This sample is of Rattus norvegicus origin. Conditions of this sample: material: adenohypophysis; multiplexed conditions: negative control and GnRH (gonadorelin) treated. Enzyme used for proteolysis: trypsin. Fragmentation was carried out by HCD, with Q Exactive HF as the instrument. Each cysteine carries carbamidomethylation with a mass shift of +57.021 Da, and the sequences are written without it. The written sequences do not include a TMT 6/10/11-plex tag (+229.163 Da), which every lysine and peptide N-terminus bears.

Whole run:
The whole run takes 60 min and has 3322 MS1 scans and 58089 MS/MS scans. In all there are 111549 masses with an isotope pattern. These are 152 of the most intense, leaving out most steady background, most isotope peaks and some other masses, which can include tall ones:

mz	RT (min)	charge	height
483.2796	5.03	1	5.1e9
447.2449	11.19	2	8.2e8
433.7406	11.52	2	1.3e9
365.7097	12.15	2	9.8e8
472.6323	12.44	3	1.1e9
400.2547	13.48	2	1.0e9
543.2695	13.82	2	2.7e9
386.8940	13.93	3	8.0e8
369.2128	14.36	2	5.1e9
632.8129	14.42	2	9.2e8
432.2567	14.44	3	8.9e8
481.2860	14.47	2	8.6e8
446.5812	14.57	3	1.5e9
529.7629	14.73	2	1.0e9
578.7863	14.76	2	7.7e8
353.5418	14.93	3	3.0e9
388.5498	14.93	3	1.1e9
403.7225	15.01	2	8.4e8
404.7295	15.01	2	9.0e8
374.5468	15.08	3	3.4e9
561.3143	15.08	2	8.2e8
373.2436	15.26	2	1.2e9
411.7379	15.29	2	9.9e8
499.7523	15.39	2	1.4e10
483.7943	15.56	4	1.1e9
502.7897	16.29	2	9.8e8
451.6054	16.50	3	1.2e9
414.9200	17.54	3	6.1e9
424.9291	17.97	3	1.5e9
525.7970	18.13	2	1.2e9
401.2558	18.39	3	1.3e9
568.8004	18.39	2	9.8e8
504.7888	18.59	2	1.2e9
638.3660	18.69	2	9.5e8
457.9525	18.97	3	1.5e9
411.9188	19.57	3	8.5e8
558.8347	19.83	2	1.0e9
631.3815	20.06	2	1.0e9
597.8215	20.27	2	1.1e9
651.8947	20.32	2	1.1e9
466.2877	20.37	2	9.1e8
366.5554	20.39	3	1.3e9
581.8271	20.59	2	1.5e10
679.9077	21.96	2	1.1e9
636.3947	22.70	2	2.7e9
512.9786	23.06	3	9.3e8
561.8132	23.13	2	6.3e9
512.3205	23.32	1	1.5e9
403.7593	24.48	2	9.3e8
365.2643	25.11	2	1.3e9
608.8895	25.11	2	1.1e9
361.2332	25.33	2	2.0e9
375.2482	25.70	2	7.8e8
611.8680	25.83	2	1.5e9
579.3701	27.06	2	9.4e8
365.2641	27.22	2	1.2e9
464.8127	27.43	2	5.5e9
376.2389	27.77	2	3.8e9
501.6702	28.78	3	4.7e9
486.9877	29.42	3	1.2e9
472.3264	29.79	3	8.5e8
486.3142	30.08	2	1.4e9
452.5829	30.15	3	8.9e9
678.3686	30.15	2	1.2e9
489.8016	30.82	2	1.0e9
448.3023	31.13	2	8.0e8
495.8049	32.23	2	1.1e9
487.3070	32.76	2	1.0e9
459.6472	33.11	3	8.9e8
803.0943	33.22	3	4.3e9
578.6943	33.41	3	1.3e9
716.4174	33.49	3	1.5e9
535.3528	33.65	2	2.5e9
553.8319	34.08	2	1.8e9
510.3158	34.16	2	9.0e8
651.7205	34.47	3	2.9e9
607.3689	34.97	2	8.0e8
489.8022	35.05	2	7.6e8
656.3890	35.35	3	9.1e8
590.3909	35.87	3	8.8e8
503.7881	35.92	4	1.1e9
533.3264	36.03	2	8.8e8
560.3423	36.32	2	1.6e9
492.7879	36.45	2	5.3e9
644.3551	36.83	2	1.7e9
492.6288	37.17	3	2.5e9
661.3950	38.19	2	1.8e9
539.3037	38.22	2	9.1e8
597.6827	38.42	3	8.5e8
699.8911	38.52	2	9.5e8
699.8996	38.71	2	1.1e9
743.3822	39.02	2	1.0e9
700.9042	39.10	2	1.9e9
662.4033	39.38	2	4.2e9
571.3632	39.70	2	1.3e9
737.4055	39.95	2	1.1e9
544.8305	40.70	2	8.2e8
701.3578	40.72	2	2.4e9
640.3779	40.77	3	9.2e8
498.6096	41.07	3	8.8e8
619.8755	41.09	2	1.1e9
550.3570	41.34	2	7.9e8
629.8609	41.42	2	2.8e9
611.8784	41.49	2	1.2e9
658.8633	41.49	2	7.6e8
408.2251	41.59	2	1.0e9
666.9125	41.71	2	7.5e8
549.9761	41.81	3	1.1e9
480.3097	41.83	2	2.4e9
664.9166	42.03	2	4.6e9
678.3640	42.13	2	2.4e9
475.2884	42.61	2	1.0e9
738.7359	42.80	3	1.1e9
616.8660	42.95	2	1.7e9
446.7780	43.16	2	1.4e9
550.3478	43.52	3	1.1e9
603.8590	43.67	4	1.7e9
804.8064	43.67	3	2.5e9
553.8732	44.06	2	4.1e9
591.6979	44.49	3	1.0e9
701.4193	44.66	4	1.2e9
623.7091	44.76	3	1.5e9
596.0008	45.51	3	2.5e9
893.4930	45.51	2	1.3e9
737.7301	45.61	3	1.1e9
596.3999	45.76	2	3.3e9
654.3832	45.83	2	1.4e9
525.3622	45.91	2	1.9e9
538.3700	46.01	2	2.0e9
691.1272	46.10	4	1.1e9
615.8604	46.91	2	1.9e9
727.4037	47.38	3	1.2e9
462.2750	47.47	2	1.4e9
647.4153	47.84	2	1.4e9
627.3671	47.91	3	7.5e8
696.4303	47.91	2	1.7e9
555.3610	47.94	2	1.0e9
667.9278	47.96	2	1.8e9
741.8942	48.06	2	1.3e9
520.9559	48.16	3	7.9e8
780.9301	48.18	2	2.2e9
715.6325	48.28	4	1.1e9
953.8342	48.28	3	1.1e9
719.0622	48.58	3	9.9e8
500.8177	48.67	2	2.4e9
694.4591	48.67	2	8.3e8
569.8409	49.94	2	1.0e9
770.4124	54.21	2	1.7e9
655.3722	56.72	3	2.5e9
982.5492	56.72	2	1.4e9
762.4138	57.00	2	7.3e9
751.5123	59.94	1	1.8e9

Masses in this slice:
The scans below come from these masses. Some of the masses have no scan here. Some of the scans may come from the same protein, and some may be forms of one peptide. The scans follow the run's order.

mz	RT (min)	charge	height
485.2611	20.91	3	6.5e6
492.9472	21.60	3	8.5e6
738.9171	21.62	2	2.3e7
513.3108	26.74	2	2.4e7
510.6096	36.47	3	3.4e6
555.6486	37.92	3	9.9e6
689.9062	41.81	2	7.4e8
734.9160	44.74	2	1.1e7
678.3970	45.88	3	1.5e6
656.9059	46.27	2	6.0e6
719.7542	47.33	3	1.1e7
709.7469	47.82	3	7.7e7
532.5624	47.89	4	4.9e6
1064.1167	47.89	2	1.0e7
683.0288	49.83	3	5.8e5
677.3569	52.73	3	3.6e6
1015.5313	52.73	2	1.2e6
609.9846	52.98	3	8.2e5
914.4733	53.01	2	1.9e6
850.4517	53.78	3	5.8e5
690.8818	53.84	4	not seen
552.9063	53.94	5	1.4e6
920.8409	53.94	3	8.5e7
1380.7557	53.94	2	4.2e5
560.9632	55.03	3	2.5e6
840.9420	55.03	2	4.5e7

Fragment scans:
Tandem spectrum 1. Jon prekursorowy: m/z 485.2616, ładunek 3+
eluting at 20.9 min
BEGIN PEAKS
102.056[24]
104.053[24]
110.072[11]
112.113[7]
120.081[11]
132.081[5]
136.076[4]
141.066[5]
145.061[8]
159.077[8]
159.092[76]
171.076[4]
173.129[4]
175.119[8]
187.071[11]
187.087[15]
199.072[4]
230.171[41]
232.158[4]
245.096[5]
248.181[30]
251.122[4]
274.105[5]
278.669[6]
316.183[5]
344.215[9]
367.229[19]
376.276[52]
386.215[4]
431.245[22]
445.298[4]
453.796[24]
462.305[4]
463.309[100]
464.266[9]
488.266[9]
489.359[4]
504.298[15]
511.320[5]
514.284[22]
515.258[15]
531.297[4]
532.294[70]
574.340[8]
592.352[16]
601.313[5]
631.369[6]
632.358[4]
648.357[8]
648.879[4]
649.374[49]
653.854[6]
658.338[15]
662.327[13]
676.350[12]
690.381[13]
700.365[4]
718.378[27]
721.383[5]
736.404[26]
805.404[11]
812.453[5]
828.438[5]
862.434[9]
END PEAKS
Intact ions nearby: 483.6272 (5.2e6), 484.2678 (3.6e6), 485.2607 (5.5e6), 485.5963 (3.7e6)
Assignments: y1+ = 376.28, y2+ = 463.31, y2++ = 232.16, y3+ = 592.35, y4+ = 649.37, y5+ = 736.40, b1+ = 344.22, b2+ = 431.25, b3+ = 532.29, b4+ = 718.38, b5+ = 805.40, b6+ = 862.43, y2-H2O+ = 445.30, y3-H2O+ = 574.34, y4-H2O+ = 631.37, y4-H2O++ = 316.18, b3-H2O+ = 514.28, b4-H2O+ = 700.37, a3+ = 504.30, a4+ = 690.38, internal SG = 145.06, internal GE-CO = 159.08, internal GE = 187.07, internal SGE = 274.11, imm E = 102.06, imm W = 159.09, intact tag = 230.17
Best hit: NSTWSGESK
How sure: 0.99

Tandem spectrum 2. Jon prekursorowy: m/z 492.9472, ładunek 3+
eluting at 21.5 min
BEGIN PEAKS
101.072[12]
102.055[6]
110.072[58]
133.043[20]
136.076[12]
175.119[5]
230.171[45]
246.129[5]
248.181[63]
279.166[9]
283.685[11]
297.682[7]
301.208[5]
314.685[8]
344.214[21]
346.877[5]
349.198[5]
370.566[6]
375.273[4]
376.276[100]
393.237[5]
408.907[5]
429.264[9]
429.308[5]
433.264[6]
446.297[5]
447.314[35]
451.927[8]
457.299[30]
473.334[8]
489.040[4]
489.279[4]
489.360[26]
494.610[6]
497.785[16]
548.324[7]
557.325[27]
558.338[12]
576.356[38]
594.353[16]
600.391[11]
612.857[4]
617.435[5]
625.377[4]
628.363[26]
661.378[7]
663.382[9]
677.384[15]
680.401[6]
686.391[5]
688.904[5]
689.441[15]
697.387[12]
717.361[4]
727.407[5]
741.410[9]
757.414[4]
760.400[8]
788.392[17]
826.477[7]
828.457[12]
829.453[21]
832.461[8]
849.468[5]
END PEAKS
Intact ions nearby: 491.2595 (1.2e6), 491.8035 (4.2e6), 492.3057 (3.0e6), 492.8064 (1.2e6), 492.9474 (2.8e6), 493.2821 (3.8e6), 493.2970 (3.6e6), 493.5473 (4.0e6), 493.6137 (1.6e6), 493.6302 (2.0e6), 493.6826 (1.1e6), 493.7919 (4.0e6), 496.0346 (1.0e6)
Assignments: y1+ = 376.28, y2+ = 447.31, y3+ = 576.36, y4+ = 689.44, y5+ = 849.47, b1+ = 301.21, b2+ = 429.26, b3+ = 557.33, b4+ = 628.36, b5+ = 788.39, a5+ = 760.40, imm Q = 101.07, imm E = 102.06, imm C(cam) = 133.04, intact tag = 230.17
Best hit: AQQACIEAK
How sure: 0.99

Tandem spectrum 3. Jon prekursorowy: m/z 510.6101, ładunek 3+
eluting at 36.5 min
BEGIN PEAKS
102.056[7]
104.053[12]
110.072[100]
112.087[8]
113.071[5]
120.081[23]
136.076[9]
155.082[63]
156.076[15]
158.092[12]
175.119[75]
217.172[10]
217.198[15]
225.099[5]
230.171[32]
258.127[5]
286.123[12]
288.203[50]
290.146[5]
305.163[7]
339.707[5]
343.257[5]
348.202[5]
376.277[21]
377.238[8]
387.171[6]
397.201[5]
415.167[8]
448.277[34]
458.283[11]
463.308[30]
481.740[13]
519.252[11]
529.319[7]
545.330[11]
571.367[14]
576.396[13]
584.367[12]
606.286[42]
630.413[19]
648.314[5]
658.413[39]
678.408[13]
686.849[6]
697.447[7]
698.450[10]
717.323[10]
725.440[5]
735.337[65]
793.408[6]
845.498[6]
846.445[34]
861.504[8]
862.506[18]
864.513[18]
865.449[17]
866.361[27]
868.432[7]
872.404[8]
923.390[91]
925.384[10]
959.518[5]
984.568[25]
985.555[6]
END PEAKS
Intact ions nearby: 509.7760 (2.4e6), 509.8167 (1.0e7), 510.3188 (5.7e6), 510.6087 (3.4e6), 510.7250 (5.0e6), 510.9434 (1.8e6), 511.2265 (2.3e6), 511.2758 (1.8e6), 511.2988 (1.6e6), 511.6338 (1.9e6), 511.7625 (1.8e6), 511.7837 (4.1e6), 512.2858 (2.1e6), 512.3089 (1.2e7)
Assignments: y1+ = 175.12, y2+ = 288.20, y5+ = 648.31, y7+ = 872.40, b1+ = 377.24, b2+ = 448.28, b3+ = 545.33, b4+ = 658.41, y1-NH3+ = 158.09, internal PLH = 348.20, imm M = 104.05, imm H = 110.07, imm R-NH3 = 112.09, imm F = 120.08, intact tag = 230.17
Best hit: FAPLHSMNDLR
How sure: 0.99

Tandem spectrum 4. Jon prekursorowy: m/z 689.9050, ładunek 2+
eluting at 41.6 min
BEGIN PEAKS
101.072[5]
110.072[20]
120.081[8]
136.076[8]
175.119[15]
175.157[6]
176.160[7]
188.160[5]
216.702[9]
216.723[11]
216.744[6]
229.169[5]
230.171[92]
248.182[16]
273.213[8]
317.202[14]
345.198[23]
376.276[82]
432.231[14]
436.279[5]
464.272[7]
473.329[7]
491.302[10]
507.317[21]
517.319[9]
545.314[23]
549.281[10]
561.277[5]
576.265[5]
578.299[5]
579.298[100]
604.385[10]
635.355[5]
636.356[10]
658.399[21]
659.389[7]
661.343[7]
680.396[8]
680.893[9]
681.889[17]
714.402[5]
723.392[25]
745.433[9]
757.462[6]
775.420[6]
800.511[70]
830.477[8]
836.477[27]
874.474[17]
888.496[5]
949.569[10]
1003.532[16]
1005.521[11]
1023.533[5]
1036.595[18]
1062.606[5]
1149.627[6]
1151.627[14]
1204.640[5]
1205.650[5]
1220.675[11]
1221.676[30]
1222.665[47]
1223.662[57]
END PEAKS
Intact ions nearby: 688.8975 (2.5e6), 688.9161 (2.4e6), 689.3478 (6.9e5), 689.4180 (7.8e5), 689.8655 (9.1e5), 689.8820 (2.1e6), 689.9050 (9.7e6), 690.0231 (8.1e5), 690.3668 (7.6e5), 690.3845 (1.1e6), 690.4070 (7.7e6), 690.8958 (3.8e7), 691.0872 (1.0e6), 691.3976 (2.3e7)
Assignments: y1+ = 376.28, y2+ = 491.30, y3+ = 604.39, y5+ = 800.51, y7+ = 1062.61, b1+ = 317.20, b2+ = 464.27, b3+ = 579.30, b5+ = 775.42, b6+ = 888.50, b7+ = 1003.53, a2+ = 436.28, prec-H2O++ = 680.89, imm F = 120.08, intact tag = 230.17
Best hit: SFDPVLDK
How sure: 0.99
Another precursor seems to contribute: DSILSEMK/2 at m/z 690.90, with b2+ = 432.23, y2+ = 507.32, b3+ = 545.31, y3+ = 636.36, b4+ = 658.40, y4+ = 723.39, b5+ = 745.43, y5+ = 836.48, b6+ = 874.47, y7+ = 1036.60

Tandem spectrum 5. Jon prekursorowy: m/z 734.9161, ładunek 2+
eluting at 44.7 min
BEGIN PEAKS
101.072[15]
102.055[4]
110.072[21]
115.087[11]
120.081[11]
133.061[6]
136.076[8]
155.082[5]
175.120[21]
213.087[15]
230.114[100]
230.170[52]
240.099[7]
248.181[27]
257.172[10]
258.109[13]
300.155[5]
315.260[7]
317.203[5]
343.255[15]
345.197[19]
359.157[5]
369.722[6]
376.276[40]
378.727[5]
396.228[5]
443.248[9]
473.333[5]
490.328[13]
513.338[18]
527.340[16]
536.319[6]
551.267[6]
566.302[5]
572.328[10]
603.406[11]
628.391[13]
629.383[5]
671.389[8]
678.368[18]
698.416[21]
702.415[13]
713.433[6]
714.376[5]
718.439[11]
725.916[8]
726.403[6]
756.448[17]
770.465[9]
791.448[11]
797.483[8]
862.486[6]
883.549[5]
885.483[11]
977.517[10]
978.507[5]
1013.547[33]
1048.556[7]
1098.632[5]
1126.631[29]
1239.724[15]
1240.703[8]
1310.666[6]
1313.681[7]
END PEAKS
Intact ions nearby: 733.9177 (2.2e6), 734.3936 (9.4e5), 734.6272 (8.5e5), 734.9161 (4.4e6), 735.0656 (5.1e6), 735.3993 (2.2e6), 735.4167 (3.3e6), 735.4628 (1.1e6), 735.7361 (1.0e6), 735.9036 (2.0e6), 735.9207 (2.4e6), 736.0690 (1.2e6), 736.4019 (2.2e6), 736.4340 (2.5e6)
Assignments: y1+ = 133.06, y2+ = 230.11, b1+ = 317.20, b3+ = 527.34, b4+ = 628.39, b5+ = 756.45, b6+ = 885.48, b7+ = 1013.55, b8+ = 1126.63, b9+ = 1239.72, y2-NH3+ = 213.09, a8+ = 1098.63, prec-H2O++ = 725.92, prec-NH3++ = 726.40, internal TQE = 359.16, imm Q = 101.07, imm E = 102.06, intact tag = 230.17
Best hit: SPLTQEQLIPN
How sure: 0.99

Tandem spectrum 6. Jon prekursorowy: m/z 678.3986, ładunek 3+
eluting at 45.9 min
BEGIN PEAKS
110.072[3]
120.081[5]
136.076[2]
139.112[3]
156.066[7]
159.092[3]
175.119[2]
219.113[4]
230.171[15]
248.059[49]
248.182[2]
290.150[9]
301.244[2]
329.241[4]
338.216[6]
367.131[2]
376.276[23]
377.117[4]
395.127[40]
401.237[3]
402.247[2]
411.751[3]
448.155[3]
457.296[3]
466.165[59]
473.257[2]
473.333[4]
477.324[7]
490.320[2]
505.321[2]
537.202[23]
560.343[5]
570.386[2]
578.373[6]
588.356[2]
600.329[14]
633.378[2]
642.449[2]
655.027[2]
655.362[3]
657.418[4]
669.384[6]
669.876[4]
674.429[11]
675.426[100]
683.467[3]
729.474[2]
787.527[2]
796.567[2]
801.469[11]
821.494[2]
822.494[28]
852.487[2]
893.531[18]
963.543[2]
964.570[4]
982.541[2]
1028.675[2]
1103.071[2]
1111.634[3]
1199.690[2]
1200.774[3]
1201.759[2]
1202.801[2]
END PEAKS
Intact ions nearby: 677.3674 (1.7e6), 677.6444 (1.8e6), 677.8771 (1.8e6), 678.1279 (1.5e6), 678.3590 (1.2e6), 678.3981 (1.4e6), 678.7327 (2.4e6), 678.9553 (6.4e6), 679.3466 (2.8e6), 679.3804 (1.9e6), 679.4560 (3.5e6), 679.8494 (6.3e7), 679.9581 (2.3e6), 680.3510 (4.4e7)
Assignments: y1+ = 376.28, y2+ = 505.32, y3+ = 633.38, y5+ = 801.47, y5++ = 401.24, b4+ = 642.45, b5+ = 729.47, b7+ = 963.54, intact tag = 230.17
Best hit: IISVSSM(+15.99)LGVPAQEK
How sure: 0.90
Another precursor seems to contribute: VQLILANK/2 at m/z 678.96, with b2+ = 457.30, y2+ = 490.32, b3+ = 570.39, b4+ = 683.47, y5+ = 787.53, y7+ = 1028.68

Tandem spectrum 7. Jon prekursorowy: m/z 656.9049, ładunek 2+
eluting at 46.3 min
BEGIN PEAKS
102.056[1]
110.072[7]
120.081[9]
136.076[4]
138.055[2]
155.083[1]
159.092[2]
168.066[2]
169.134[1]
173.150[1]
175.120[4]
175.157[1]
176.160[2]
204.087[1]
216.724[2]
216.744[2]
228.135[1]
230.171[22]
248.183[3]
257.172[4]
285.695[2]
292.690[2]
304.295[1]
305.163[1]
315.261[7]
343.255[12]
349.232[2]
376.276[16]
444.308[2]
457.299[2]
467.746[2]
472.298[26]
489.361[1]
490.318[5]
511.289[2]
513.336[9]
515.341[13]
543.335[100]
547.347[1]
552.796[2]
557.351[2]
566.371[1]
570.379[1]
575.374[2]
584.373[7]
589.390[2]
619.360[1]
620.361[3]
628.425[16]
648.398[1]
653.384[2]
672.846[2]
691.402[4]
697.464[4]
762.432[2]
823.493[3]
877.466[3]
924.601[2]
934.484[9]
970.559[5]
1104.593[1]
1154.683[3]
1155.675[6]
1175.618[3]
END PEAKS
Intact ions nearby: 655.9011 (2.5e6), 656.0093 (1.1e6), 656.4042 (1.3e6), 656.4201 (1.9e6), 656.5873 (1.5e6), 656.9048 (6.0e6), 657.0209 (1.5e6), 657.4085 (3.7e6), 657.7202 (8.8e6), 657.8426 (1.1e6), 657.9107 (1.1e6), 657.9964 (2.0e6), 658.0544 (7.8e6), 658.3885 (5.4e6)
Assignments: y1+ = 376.28, y2+ = 490.32, y3+ = 619.36, y6+ = 970.56, b1+ = 343.26, b5+ = 823.49, a1+ = 315.26, prec-NH3++ = 648.40, imm E = 102.06, imm H = 110.07, intact tag = 230.17
Best hit: LHTLENK
How sure: 0.35
Alternatives: LFLGYNK (confidence 0.20)

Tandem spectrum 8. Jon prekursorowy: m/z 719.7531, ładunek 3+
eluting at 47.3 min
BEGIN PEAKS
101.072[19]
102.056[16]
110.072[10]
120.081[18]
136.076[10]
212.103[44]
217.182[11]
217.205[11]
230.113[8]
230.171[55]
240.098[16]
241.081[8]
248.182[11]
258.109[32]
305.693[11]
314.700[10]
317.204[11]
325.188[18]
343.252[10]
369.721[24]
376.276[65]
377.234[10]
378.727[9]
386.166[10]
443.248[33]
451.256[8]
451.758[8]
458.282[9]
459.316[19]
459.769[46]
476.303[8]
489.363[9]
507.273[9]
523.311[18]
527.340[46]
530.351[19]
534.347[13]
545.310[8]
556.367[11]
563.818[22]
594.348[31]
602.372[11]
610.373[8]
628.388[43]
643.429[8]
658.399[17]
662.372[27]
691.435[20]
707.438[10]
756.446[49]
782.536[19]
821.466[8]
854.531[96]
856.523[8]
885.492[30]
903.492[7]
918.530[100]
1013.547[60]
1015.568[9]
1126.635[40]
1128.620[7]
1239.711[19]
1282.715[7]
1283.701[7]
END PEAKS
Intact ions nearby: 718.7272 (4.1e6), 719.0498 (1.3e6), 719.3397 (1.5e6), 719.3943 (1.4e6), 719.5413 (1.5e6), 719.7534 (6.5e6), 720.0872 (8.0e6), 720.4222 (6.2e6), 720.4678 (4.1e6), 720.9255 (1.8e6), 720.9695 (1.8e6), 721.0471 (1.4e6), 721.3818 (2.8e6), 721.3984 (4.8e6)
Against scan 5, this peptide measures about 688.42 Da heavier. The peaks in common include that scan's b1+, b3+, b4+, b5+, b6+, b7+, b8+ and b9+. Moved by the same mass: that scan's y2+ to 918.53 (y6+ here).
Assignments: y1+ = 376.28, y2+ = 523.31, y3+ = 594.35, y4+ = 707.44, y6+ = 918.53, y6++ = 459.77, b1+ = 317.20, b3+ = 527.34, b4+ = 628.39, b5+ = 756.45, b6+ = 885.49, b7+ = 1013.55, b8+ = 1126.64, b9+ = 1239.71, y2-CH4SO+ = 459.32, y3-CH4SO+ = 530.35, y6-CH4SO+ = 854.53, y6-NH3++ = 451.26, b4-H2O+ = 610.37, internal PN = 212.10, internal TQ = 230.11, internal QE-H2O = 240.10, internal QE = 258.11, internal IPN = 325.19, internal QEQ = 386.17, imm Q = 101.07, imm E = 102.06, intact tag = 230.17, y6-NH3++ M+1 = 451.76
Best hit: SPLTQEQLIPNLAM(+15.99)K
How sure: 0.99

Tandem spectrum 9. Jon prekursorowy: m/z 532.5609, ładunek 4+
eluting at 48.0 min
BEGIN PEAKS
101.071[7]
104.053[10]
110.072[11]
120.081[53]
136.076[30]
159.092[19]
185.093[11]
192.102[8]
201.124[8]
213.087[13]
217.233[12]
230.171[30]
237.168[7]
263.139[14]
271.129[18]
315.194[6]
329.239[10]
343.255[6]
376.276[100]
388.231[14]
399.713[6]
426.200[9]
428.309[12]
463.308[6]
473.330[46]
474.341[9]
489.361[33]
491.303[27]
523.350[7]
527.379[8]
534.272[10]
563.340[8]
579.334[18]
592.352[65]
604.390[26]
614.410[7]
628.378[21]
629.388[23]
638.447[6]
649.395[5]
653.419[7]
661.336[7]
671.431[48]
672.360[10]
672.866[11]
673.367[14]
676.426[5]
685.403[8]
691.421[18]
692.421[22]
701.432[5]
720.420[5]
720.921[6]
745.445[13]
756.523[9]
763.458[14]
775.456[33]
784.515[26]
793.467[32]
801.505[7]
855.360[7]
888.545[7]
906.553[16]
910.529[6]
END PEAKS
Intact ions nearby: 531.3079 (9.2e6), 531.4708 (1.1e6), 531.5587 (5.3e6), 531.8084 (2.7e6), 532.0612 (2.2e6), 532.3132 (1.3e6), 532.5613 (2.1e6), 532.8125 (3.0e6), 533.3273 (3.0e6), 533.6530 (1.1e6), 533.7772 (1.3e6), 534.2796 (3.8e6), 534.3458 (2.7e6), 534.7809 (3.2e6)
Assignments: y1+ = 376.28, y2+ = 489.36, y3+ = 604.39, y10++ = 672.36, b1+ = 329.24, b2+ = 428.31, b3+ = 527.38, b4+ = 614.41, b5+ = 671.43, b6+ = 784.52, b5-H2O+ = 653.42, a6+ = 756.52, internal PPSGS = 426.20, imm Q = 101.07, imm W = 159.09, intact tag = 230.17, y10++ M+1 = 672.87, y10++ M+2 = 673.37
Best hit: VVVSGLPPSGSWQDLK
How sure: 0.99

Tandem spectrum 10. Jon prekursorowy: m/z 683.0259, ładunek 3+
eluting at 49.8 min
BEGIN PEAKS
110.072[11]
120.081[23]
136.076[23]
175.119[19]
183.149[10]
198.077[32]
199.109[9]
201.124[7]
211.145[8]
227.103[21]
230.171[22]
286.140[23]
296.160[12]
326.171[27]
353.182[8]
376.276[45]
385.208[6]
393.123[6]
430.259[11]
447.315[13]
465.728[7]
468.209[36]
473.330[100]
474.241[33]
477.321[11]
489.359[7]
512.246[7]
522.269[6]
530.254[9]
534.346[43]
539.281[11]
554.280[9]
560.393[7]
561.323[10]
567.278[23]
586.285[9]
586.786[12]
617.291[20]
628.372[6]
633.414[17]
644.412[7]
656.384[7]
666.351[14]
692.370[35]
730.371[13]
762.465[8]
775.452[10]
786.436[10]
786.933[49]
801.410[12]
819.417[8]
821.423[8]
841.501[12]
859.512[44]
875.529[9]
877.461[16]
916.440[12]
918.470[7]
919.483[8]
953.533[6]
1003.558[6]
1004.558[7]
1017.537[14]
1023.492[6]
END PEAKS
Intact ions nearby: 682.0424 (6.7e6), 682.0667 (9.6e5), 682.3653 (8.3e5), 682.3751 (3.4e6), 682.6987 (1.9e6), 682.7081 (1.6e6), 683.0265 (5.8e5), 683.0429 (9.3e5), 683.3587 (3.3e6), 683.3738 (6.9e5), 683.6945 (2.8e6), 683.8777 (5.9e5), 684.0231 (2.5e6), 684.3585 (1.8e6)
Assignments: y1+ = 175.12, y4+ = 530.25, y5+ = 617.29, y6+ = 730.37, y7+ = 801.41, y8+ = 916.44, b3+ = 561.32, b4+ = 692.37, b7+ = 1017.54, y4-H2O+ = 512.25, b4-CH4SO+ = 628.37, b7-CH4SO+ = 953.53, intact tag = 230.17
Best hit: M(+15.99)LAMPLDLDALSPEER with an M+1 precursor
How sure: 0.85
Alternatives: MLAM(+15.99)PLDLDALSPEER with an M+1 precursor (confidence 0.05)

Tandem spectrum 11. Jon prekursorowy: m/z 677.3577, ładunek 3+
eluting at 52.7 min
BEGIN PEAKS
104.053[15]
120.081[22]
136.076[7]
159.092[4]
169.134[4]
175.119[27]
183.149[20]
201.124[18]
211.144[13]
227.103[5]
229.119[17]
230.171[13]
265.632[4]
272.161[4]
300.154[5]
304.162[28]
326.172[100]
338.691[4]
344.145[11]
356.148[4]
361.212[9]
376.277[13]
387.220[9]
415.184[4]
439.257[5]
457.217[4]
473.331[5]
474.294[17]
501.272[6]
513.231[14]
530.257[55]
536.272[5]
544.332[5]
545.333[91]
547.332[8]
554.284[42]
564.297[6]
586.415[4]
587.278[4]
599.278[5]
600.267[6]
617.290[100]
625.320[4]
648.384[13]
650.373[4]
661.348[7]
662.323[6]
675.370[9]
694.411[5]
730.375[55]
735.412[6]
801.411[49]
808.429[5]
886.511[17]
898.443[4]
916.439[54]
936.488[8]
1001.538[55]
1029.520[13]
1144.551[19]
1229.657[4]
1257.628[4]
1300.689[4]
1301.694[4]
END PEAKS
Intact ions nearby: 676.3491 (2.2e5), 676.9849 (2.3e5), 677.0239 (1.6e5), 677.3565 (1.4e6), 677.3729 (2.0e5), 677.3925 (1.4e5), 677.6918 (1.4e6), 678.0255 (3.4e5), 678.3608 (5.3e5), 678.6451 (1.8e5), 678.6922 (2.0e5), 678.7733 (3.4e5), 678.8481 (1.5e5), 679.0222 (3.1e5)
Assignments: y1+ = 175.12, y2+ = 304.16, y4+ = 530.26, y4++ = 265.63, y5+ = 617.29, y6+ = 730.38, y7+ = 801.41, y8+ = 916.44, y9+ = 1029.52, y10+ = 1144.55, y11+ = 1257.63, b1+ = 361.21, b2+ = 474.29, b3+ = 545.33, b6+ = 886.51, b7+ = 1001.54, b9+ = 1229.66, b10+ = 1300.69, y4-NH3+ = 513.23, y5-H2O+ = 599.28, y5-NH3+ = 600.27, internal PL-CO = 183.15, internal LS = 201.12, internal PL = 211.14, internal PE = 227.10, internal LD = 229.12, internal ALS = 272.16, internal LDA = 300.15, internal PLD = 326.17, internal DLD = 344.15, internal PEE = 356.15, internal DLDA = 415.18, internal PLDL = 439.26, internal PLDLD = 554.28, internal PLDLDA = 625.32, imm M = 104.05, intact tag = 230.17, b10+ M+1 = 1301.69
Best hit: MLAMPLDLDALSPEER
How sure: 0.99

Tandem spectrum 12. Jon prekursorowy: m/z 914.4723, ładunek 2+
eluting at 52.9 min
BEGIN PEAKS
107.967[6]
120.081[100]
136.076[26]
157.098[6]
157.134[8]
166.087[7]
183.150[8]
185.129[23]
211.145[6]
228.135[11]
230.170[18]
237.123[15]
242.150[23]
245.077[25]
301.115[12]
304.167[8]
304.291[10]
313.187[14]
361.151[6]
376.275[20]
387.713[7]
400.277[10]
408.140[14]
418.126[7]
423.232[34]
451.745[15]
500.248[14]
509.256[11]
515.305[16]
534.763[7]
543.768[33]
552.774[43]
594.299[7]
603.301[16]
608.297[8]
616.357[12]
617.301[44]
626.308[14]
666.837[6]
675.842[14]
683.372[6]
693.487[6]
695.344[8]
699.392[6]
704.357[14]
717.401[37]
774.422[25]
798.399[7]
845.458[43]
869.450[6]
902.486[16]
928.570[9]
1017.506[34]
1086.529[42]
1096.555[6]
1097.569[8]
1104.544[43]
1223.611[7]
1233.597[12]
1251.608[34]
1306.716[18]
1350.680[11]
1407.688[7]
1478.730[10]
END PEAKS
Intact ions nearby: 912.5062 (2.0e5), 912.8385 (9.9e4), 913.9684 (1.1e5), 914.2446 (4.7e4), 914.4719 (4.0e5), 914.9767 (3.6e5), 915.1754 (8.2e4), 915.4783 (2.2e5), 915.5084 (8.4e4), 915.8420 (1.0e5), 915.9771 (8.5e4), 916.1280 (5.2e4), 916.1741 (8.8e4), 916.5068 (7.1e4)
Assignments: y1+ = 166.09, y2+ = 237.12, b2+ = 400.28, b3+ = 515.31, b4+ = 616.36, b5+ = 717.40, b6+ = 774.42, b7+ = 845.46, b8+ = 902.49, b9+ = 1017.51, b10+ = 1104.54, b11+ = 1251.61, b12+ = 1350.68, b13+ = 1407.69, b14+ = 1478.73, b5-H2O+ = 699.39, b10-H2O+ = 1086.53, b11-H2O+ = 1233.60, a11+ = 1223.61, internal VG = 157.10, internal AL-CO = 157.13, internal AL = 185.13, internal VGA = 228.14, internal GAL = 242.15, internal GAGD = 301.12, internal FVG = 304.17, internal GALA = 313.19, imm F = 120.08, intact tag = 230.17
Best hit: AVDTTGAGDSFVGALAF
How sure: 0.99

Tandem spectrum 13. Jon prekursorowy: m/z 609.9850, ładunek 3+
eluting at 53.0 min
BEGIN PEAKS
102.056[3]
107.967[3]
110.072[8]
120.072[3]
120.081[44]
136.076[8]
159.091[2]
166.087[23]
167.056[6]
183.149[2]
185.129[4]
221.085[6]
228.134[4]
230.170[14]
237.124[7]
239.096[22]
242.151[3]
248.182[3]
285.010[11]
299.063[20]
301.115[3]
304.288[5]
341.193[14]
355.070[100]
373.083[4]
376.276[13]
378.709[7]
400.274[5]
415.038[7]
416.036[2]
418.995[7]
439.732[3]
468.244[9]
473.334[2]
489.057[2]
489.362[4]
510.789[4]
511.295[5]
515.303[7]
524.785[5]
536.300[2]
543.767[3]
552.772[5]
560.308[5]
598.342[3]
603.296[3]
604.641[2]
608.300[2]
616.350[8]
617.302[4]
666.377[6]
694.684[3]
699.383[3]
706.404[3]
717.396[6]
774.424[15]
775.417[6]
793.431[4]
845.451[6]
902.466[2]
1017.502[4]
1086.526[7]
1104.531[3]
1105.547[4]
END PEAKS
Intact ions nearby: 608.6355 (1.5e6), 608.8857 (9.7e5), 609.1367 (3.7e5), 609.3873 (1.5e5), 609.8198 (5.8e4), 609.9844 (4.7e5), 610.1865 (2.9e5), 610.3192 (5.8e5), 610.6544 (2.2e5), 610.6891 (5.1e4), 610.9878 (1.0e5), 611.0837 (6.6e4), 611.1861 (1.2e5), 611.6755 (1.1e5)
Same neutral mass as scan 12, in a different charge state and at about the same time. Recurring here: that scan's b5+, b6+, b7+, b8+, b9+, b10+, y1+ and y2+.
Assignments: y1+ = 166.09, y2+ = 237.12, b2+ = 400.27, b3+ = 515.30, b4+ = 616.35, b5+ = 717.40, b6+ = 774.42, b7+ = 845.45, b8+ = 902.47, b9+ = 1017.50, b10+ = 1104.53, y8-H2O+ = 793.43, b4-H2O+ = 598.34, b5-H2O+ = 699.38, b10-H2O+ = 1086.53, internal VGA = 228.13, internal GAL = 242.15, internal GAGD = 301.12, imm F = 120.08, intact tag = 230.17
Best hit: AVDTTGAGDSFVGALAF
How sure: 0.99

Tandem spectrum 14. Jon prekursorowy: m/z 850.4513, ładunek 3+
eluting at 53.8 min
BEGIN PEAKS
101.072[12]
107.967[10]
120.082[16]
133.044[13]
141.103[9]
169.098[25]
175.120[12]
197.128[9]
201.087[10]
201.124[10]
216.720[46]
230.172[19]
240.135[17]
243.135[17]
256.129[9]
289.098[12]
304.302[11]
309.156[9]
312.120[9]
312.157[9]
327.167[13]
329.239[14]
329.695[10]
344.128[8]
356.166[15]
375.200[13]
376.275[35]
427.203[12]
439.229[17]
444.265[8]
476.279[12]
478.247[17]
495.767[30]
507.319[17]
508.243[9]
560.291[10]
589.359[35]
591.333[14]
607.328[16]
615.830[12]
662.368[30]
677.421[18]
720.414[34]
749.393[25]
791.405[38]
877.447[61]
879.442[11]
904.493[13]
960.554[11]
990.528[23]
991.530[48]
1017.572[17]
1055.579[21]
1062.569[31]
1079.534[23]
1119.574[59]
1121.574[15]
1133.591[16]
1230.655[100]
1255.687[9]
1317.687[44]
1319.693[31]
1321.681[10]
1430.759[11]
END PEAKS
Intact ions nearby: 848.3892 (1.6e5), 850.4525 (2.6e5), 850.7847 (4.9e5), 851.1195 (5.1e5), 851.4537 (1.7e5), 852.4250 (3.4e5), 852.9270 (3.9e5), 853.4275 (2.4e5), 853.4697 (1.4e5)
Assignments: y1+ = 175.12, y4+ = 478.25, y5+ = 591.33, y6+ = 662.37, y7+ = 791.41, y8+ = 904.49, y9+ = 991.53, y10+ = 1062.57, y11+ = 1133.59, y12+ = 1230.66, y12++ = 615.83, y13+ = 1317.69, y14+ = 1430.76, b1+ = 329.24, b2+ = 476.28, b3+ = 589.36, b4+ = 749.39, b5+ = 877.45, b6+ = 990.53, b7+ = 1119.57, b9+ = 1319.69, b7-CH4SO+ = 1055.58, b9-CH4SO+ = 1255.69, internal PA-CO = 141.10, internal PA = 169.10, internal EA = 201.09, internal IS = 201.12, internal PAA = 240.14, internal LE = 243.14, internal SPA = 256.13, internal CQ = 289.10, internal SPAA = 327.17, imm Q = 101.07, imm C(cam) = 133.04, intact tag = 230.17
Best hit: VM(+15.99)ICQLEISPAASLEALTMAR
How sure: 0.99

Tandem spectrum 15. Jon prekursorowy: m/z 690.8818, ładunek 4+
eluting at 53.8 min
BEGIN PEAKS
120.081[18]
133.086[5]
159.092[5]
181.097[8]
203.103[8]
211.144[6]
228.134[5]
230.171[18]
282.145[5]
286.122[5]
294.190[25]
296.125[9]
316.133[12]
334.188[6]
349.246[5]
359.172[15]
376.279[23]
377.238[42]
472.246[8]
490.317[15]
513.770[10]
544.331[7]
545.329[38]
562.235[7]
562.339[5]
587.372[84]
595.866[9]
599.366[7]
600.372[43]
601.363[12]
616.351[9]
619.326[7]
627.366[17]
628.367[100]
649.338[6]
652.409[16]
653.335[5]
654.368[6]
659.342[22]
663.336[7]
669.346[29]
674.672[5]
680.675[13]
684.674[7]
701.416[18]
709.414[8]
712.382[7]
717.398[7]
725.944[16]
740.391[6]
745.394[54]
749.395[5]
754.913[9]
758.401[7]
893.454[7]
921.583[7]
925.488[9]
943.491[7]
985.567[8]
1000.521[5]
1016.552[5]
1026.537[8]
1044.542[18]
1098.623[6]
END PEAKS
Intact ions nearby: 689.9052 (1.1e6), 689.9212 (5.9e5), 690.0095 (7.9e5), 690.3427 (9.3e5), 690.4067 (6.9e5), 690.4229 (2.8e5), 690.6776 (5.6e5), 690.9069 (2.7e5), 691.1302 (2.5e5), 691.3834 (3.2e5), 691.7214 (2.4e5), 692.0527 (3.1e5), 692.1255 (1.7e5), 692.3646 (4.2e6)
Assignments: y1+ = 376.28, y2+ = 490.32, y3+ = 587.37, y3++ = 294.19, y4+ = 701.42, y7+ = 985.57, b4+ = 616.35, b5+ = 745.39, b7+ = 943.49, b8+ = 1044.54, b7-H2O+ = 925.49, b8-H2O+ = 1026.54, a5+ = 717.40, a8+ = 1016.55, internal PFN = 359.17, internal PFNLF = 619.33, imm F = 120.08, intact tag = 230.17
Best hit: IEGSEPTTPFNLFIGNLNPNK
How sure: 0.90

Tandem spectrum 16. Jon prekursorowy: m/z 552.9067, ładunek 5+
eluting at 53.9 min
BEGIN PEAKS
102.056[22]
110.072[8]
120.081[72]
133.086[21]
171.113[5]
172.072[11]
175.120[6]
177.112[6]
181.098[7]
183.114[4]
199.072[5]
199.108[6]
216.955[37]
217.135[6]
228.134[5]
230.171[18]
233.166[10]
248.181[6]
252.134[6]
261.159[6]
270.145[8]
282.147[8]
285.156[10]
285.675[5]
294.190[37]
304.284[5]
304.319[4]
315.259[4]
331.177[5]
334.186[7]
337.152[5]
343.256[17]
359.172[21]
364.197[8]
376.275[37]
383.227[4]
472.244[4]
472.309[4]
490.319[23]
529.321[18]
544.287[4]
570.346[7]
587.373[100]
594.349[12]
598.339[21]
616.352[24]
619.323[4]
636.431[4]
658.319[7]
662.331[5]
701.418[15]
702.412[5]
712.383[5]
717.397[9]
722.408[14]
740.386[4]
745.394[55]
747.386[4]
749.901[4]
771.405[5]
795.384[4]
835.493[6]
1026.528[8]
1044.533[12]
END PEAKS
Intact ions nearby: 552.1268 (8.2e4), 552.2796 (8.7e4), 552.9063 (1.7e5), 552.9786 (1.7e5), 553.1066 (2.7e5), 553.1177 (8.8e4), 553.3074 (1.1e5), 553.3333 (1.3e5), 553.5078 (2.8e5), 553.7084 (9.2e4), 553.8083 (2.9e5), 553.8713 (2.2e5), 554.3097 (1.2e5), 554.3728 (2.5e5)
Same neutral mass as scan 15, at another charge and at about the same time. The peaks in common include scan 15's b4+, b5+, b8+, y1+, y2+, y3+, y3++ and y4+.
Assignments: y1+ = 376.28, y2+ = 490.32, y3+ = 587.37, y3++ = 294.19, y4+ = 701.42, b1+ = 343.26, b3+ = 529.32, b4+ = 616.35, b5+ = 745.39, b8+ = 1044.53, y2-H2O+ = 472.31, y3-NH3+ = 570.35, y3-NH3++ = 285.68, b4-H2O+ = 598.34, b8-H2O+ = 1026.53, a1+ = 315.26, a5+ = 717.40, internal IG = 171.11, internal GN = 172.07, internal PT-H2O = 181.10, internal PT = 199.11, internal NL = 228.13, internal LF-CO = 233.17, internal LF = 261.16, internal IGN = 285.16, internal PFN = 359.17, internal PFNLF = 619.32, internal PTTPFN = 658.32, imm E = 102.06, imm F = 120.08, intact tag = 230.17
Best hit: IEGSEPTTPFNLFIGNLNPNK
How sure: 0.90

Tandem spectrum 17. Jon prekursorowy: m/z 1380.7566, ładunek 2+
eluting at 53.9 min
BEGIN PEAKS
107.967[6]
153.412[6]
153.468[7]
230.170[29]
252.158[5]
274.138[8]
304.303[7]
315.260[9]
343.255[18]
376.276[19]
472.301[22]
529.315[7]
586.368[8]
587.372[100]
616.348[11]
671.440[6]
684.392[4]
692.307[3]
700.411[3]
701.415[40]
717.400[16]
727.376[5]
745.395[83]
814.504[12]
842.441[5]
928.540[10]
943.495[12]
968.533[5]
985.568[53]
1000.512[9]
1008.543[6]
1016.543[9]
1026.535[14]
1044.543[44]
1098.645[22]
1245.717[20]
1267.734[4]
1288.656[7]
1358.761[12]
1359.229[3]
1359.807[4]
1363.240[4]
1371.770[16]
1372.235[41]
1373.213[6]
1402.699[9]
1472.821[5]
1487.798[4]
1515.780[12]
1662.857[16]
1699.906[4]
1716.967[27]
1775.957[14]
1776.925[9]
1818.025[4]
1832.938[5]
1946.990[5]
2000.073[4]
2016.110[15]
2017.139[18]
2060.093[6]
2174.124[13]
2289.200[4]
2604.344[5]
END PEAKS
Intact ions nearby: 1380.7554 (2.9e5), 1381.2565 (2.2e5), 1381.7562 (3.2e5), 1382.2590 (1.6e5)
The same neutral mass as scan 15, in a different charge state and at about the same time. Shared peaks include that scan's b4+, b5+, b7+, b8+, y1+, y3+, y4+ and y7+.
Assignments: y1+ = 376.28, y3+ = 587.37, y4+ = 701.42, y5+ = 814.50, y6+ = 928.54, y7+ = 985.57, y8+ = 1098.65, y9+ = 1245.72, y11+ = 1472.82, y13+ = 1716.97, y14+ = 1818.03, y16+ = 2016.11, y16++ = 1008.54, y19+ = 2289.20, b1+ = 343.26, b2+ = 472.30, b3+ = 529.32, b4+ = 616.35, b5+ = 745.40, b6+ = 842.44, b7+ = 943.50, b8+ = 1044.54, b10+ = 1288.66, b11+ = 1402.70, b12+ = 1515.78, b13+ = 1662.86, b14+ = 1775.96, b15+ = 1832.94, b16+ = 1946.99, b17+ = 2060.09, b18+ = 2174.12, y4-NH3+ = 684.39, y7-NH3+ = 968.53, y13-NH3+ = 1699.91, b5-H2O+ = 727.38, b8-H2O+ = 1026.54, a1+ = 315.26, a5+ = 717.40, a8+ = 1016.54, a12+ = 1487.80, prec-H2O++ = 1371.77, prec-NH3++ = 1372.24, intact tag = 230.17
Best hit: IEGSEPTTPFNLFIGNLNPNK
How sure: 0.99

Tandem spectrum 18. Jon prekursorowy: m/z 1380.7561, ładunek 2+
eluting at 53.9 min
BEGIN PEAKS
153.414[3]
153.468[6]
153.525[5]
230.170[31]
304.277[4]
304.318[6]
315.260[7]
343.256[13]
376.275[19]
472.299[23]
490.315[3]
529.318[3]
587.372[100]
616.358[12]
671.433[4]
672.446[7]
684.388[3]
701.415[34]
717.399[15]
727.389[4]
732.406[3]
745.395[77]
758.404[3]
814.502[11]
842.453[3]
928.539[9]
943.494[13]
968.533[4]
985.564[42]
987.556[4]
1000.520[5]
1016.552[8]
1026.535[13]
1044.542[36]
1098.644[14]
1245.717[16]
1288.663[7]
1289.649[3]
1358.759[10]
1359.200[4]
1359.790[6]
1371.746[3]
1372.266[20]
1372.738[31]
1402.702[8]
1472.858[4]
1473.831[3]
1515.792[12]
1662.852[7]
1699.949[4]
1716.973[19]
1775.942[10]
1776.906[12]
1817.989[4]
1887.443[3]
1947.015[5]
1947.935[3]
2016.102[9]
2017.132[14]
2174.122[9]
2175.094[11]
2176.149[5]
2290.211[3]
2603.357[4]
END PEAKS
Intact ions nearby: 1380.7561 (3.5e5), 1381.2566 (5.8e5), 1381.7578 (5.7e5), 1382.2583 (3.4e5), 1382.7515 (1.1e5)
The same neutral mass as scan 15, in a different charge state and at about the same time. The peaks in common include scan 15's b5+, b7+, b8+, y1+, y2+, y3+, y4+ and y7+.
Assignments: y1+ = 376.28, y2+ = 490.32, y3+ = 587.37, y4+ = 701.42, y5+ = 814.50, y6+ = 928.54, y7+ = 985.56, y8+ = 1098.64, y9+ = 1245.72, y11+ = 1472.86, y13+ = 1716.97, y14+ = 1817.99, y16+ = 2016.10, b1+ = 343.26, b2+ = 472.30, b3+ = 529.32, b4+ = 616.36, b5+ = 745.40, b6+ = 842.45, b7+ = 943.49, b8+ = 1044.54, b10+ = 1288.66, b11+ = 1402.70, b12+ = 1515.79, b13+ = 1662.85, b14+ = 1775.94, b16+ = 1947.02, b18+ = 2174.12, y4-NH3+ = 684.39, y7-NH3+ = 968.53, y13-NH3+ = 1699.95, b5-H2O+ = 727.39, b8-H2O+ = 1026.54, a1+ = 315.26, a5+ = 717.40, a8+ = 1016.55, prec-H2O++ = 1371.75, prec-NH3++ = 1372.27, internal PFNLFI = 732.41, intact tag = 230.17
Best hit: IEGSEPTTPFNLFIGNLNPNK
How sure: 0.99

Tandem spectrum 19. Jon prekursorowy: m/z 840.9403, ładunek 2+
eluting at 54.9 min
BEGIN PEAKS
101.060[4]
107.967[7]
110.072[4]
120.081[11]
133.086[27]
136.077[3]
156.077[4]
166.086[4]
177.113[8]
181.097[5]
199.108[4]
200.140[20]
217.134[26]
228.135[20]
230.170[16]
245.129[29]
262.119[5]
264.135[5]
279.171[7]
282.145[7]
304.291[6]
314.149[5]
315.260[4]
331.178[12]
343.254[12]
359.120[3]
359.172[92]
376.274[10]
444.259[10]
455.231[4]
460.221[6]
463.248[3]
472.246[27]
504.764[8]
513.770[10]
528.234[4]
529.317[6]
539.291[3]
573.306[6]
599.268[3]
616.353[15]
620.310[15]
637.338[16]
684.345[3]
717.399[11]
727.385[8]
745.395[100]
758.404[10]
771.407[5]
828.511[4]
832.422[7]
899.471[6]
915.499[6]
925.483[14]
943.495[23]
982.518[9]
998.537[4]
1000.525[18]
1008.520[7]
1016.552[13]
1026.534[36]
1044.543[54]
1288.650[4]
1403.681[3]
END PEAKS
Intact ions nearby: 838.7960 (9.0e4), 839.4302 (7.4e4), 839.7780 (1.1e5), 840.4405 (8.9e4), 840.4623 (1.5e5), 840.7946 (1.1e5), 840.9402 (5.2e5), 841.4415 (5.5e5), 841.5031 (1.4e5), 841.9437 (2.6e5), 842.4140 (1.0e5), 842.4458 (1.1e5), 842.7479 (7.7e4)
Relative to scan 16, the neutral mass is about 1079.63 Da lighter. Recurring here: scan 16's b1+, b3+, b4+, b5+ and b8+.
Assignments: y1+ = 166.09, y2+ = 279.17, y5+ = 637.34, b1+ = 343.25, b3+ = 529.32, b4+ = 616.35, b5+ = 745.40, b7+ = 943.50, b8+ = 1044.54, y5-NH3+ = 620.31, b5-H2O+ = 727.39, b7-H2O+ = 925.48, b8-H2O+ = 1026.53, a1+ = 315.26, a5+ = 717.40, a7+ = 915.50, a8+ = 1016.55, prec-NH3++ = 832.42, internal PT-H2O = 181.10, internal PT = 199.11, internal NL-CO = 200.14, internal PF-CO = 217.13, internal NL = 228.14, internal PF = 245.13, internal FN = 262.12, internal PFN = 359.17, internal TPFN = 460.22, imm F = 120.08, intact tag = 230.17
Best hit: IEGSEPTTPFNLF
How sure: 0.99

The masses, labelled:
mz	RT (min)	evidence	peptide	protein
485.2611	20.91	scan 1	NSTWSGESK	Ncl
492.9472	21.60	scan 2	AQQACIEAK	Stub1
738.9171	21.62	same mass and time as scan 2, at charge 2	AQQACIEAK	Stub1
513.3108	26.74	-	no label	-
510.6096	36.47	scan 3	FAPLHSMNDLR	Coq3
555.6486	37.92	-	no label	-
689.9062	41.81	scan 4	SFDPVLDK	Coq3
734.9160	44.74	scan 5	SPLTQEQLIPN	Stub1
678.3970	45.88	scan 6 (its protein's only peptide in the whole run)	IISVSSM(+15.99)LGVPAQEK	Thtpa (rests on one peptide)
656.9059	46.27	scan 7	LHTLENK (only a guess)	-
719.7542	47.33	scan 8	SPLTQEQLIPNLAM(+15.99)K	Stub1
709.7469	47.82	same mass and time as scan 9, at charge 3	VVVSGLPPSGSWQDLK	Srsf1
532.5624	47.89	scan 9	VVVSGLPPSGSWQDLK	Srsf1
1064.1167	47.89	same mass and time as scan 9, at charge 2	VVVSGLPPSGSWQDLK	Srsf1
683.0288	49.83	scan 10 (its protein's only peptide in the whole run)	M(+15.99)LAMPLDLDALSPEER with an M+1 precursor (site uncertain)	Mrpl55 (rests on one peptide)
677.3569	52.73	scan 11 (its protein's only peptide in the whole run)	MLAMPLDLDALSPEER	Mrpl55 (rests on one peptide)
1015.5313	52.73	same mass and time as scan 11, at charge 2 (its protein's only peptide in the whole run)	MLAMPLDLDALSPEER	Mrpl55 (rests on one peptide)
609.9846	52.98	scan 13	AVDTTGAGDSFVGALAF	Rbks
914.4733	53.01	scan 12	AVDTTGAGDSFVGALAF	Rbks
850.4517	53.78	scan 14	VM(+15.99)ICQLEISPAASLEALTMAR	Rbks
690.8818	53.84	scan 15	IEGSEPTTPFNLFIGNLNPNK	Ncl
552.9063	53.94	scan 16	IEGSEPTTPFNLFIGNLNPNK	Ncl
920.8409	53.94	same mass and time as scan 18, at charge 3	IEGSEPTTPFNLFIGNLNPNK	Ncl
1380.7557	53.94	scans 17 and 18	IEGSEPTTPFNLFIGNLNPNK	Ncl
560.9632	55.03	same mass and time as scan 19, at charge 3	IEGSEPTTPFNLF	Ncl
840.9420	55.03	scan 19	IEGSEPTTPFNLF	Ncl

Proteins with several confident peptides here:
- Scans 1, 15, 16, 17, 18 and 19: 3 peptides of Nucleolin (Ncl, P13383). These scans cover residues 302-322 and 481-489 of its 713 residues.
- Scans 2, 5 and 8: 3 peptides of E3 ubiquitin-protein ligase CHIP (Stub1, A6HD62). These scans cover residues 196-204 and 274-288 of its 304 residues.
- Scans 3 and 4: 2 peptides of Ubiquinone biosynthesis O-methyltransferase, mitochondrial (Coq3, Q63159). These scans cover residues 114-124 and 189-196 of its 345 residues.
- Scans 12, 13 and 14: 2 peptides of Ribokinase (Rbks, A6HA35). These scans cover residues 149-169 and 262-278 of its 323 residues.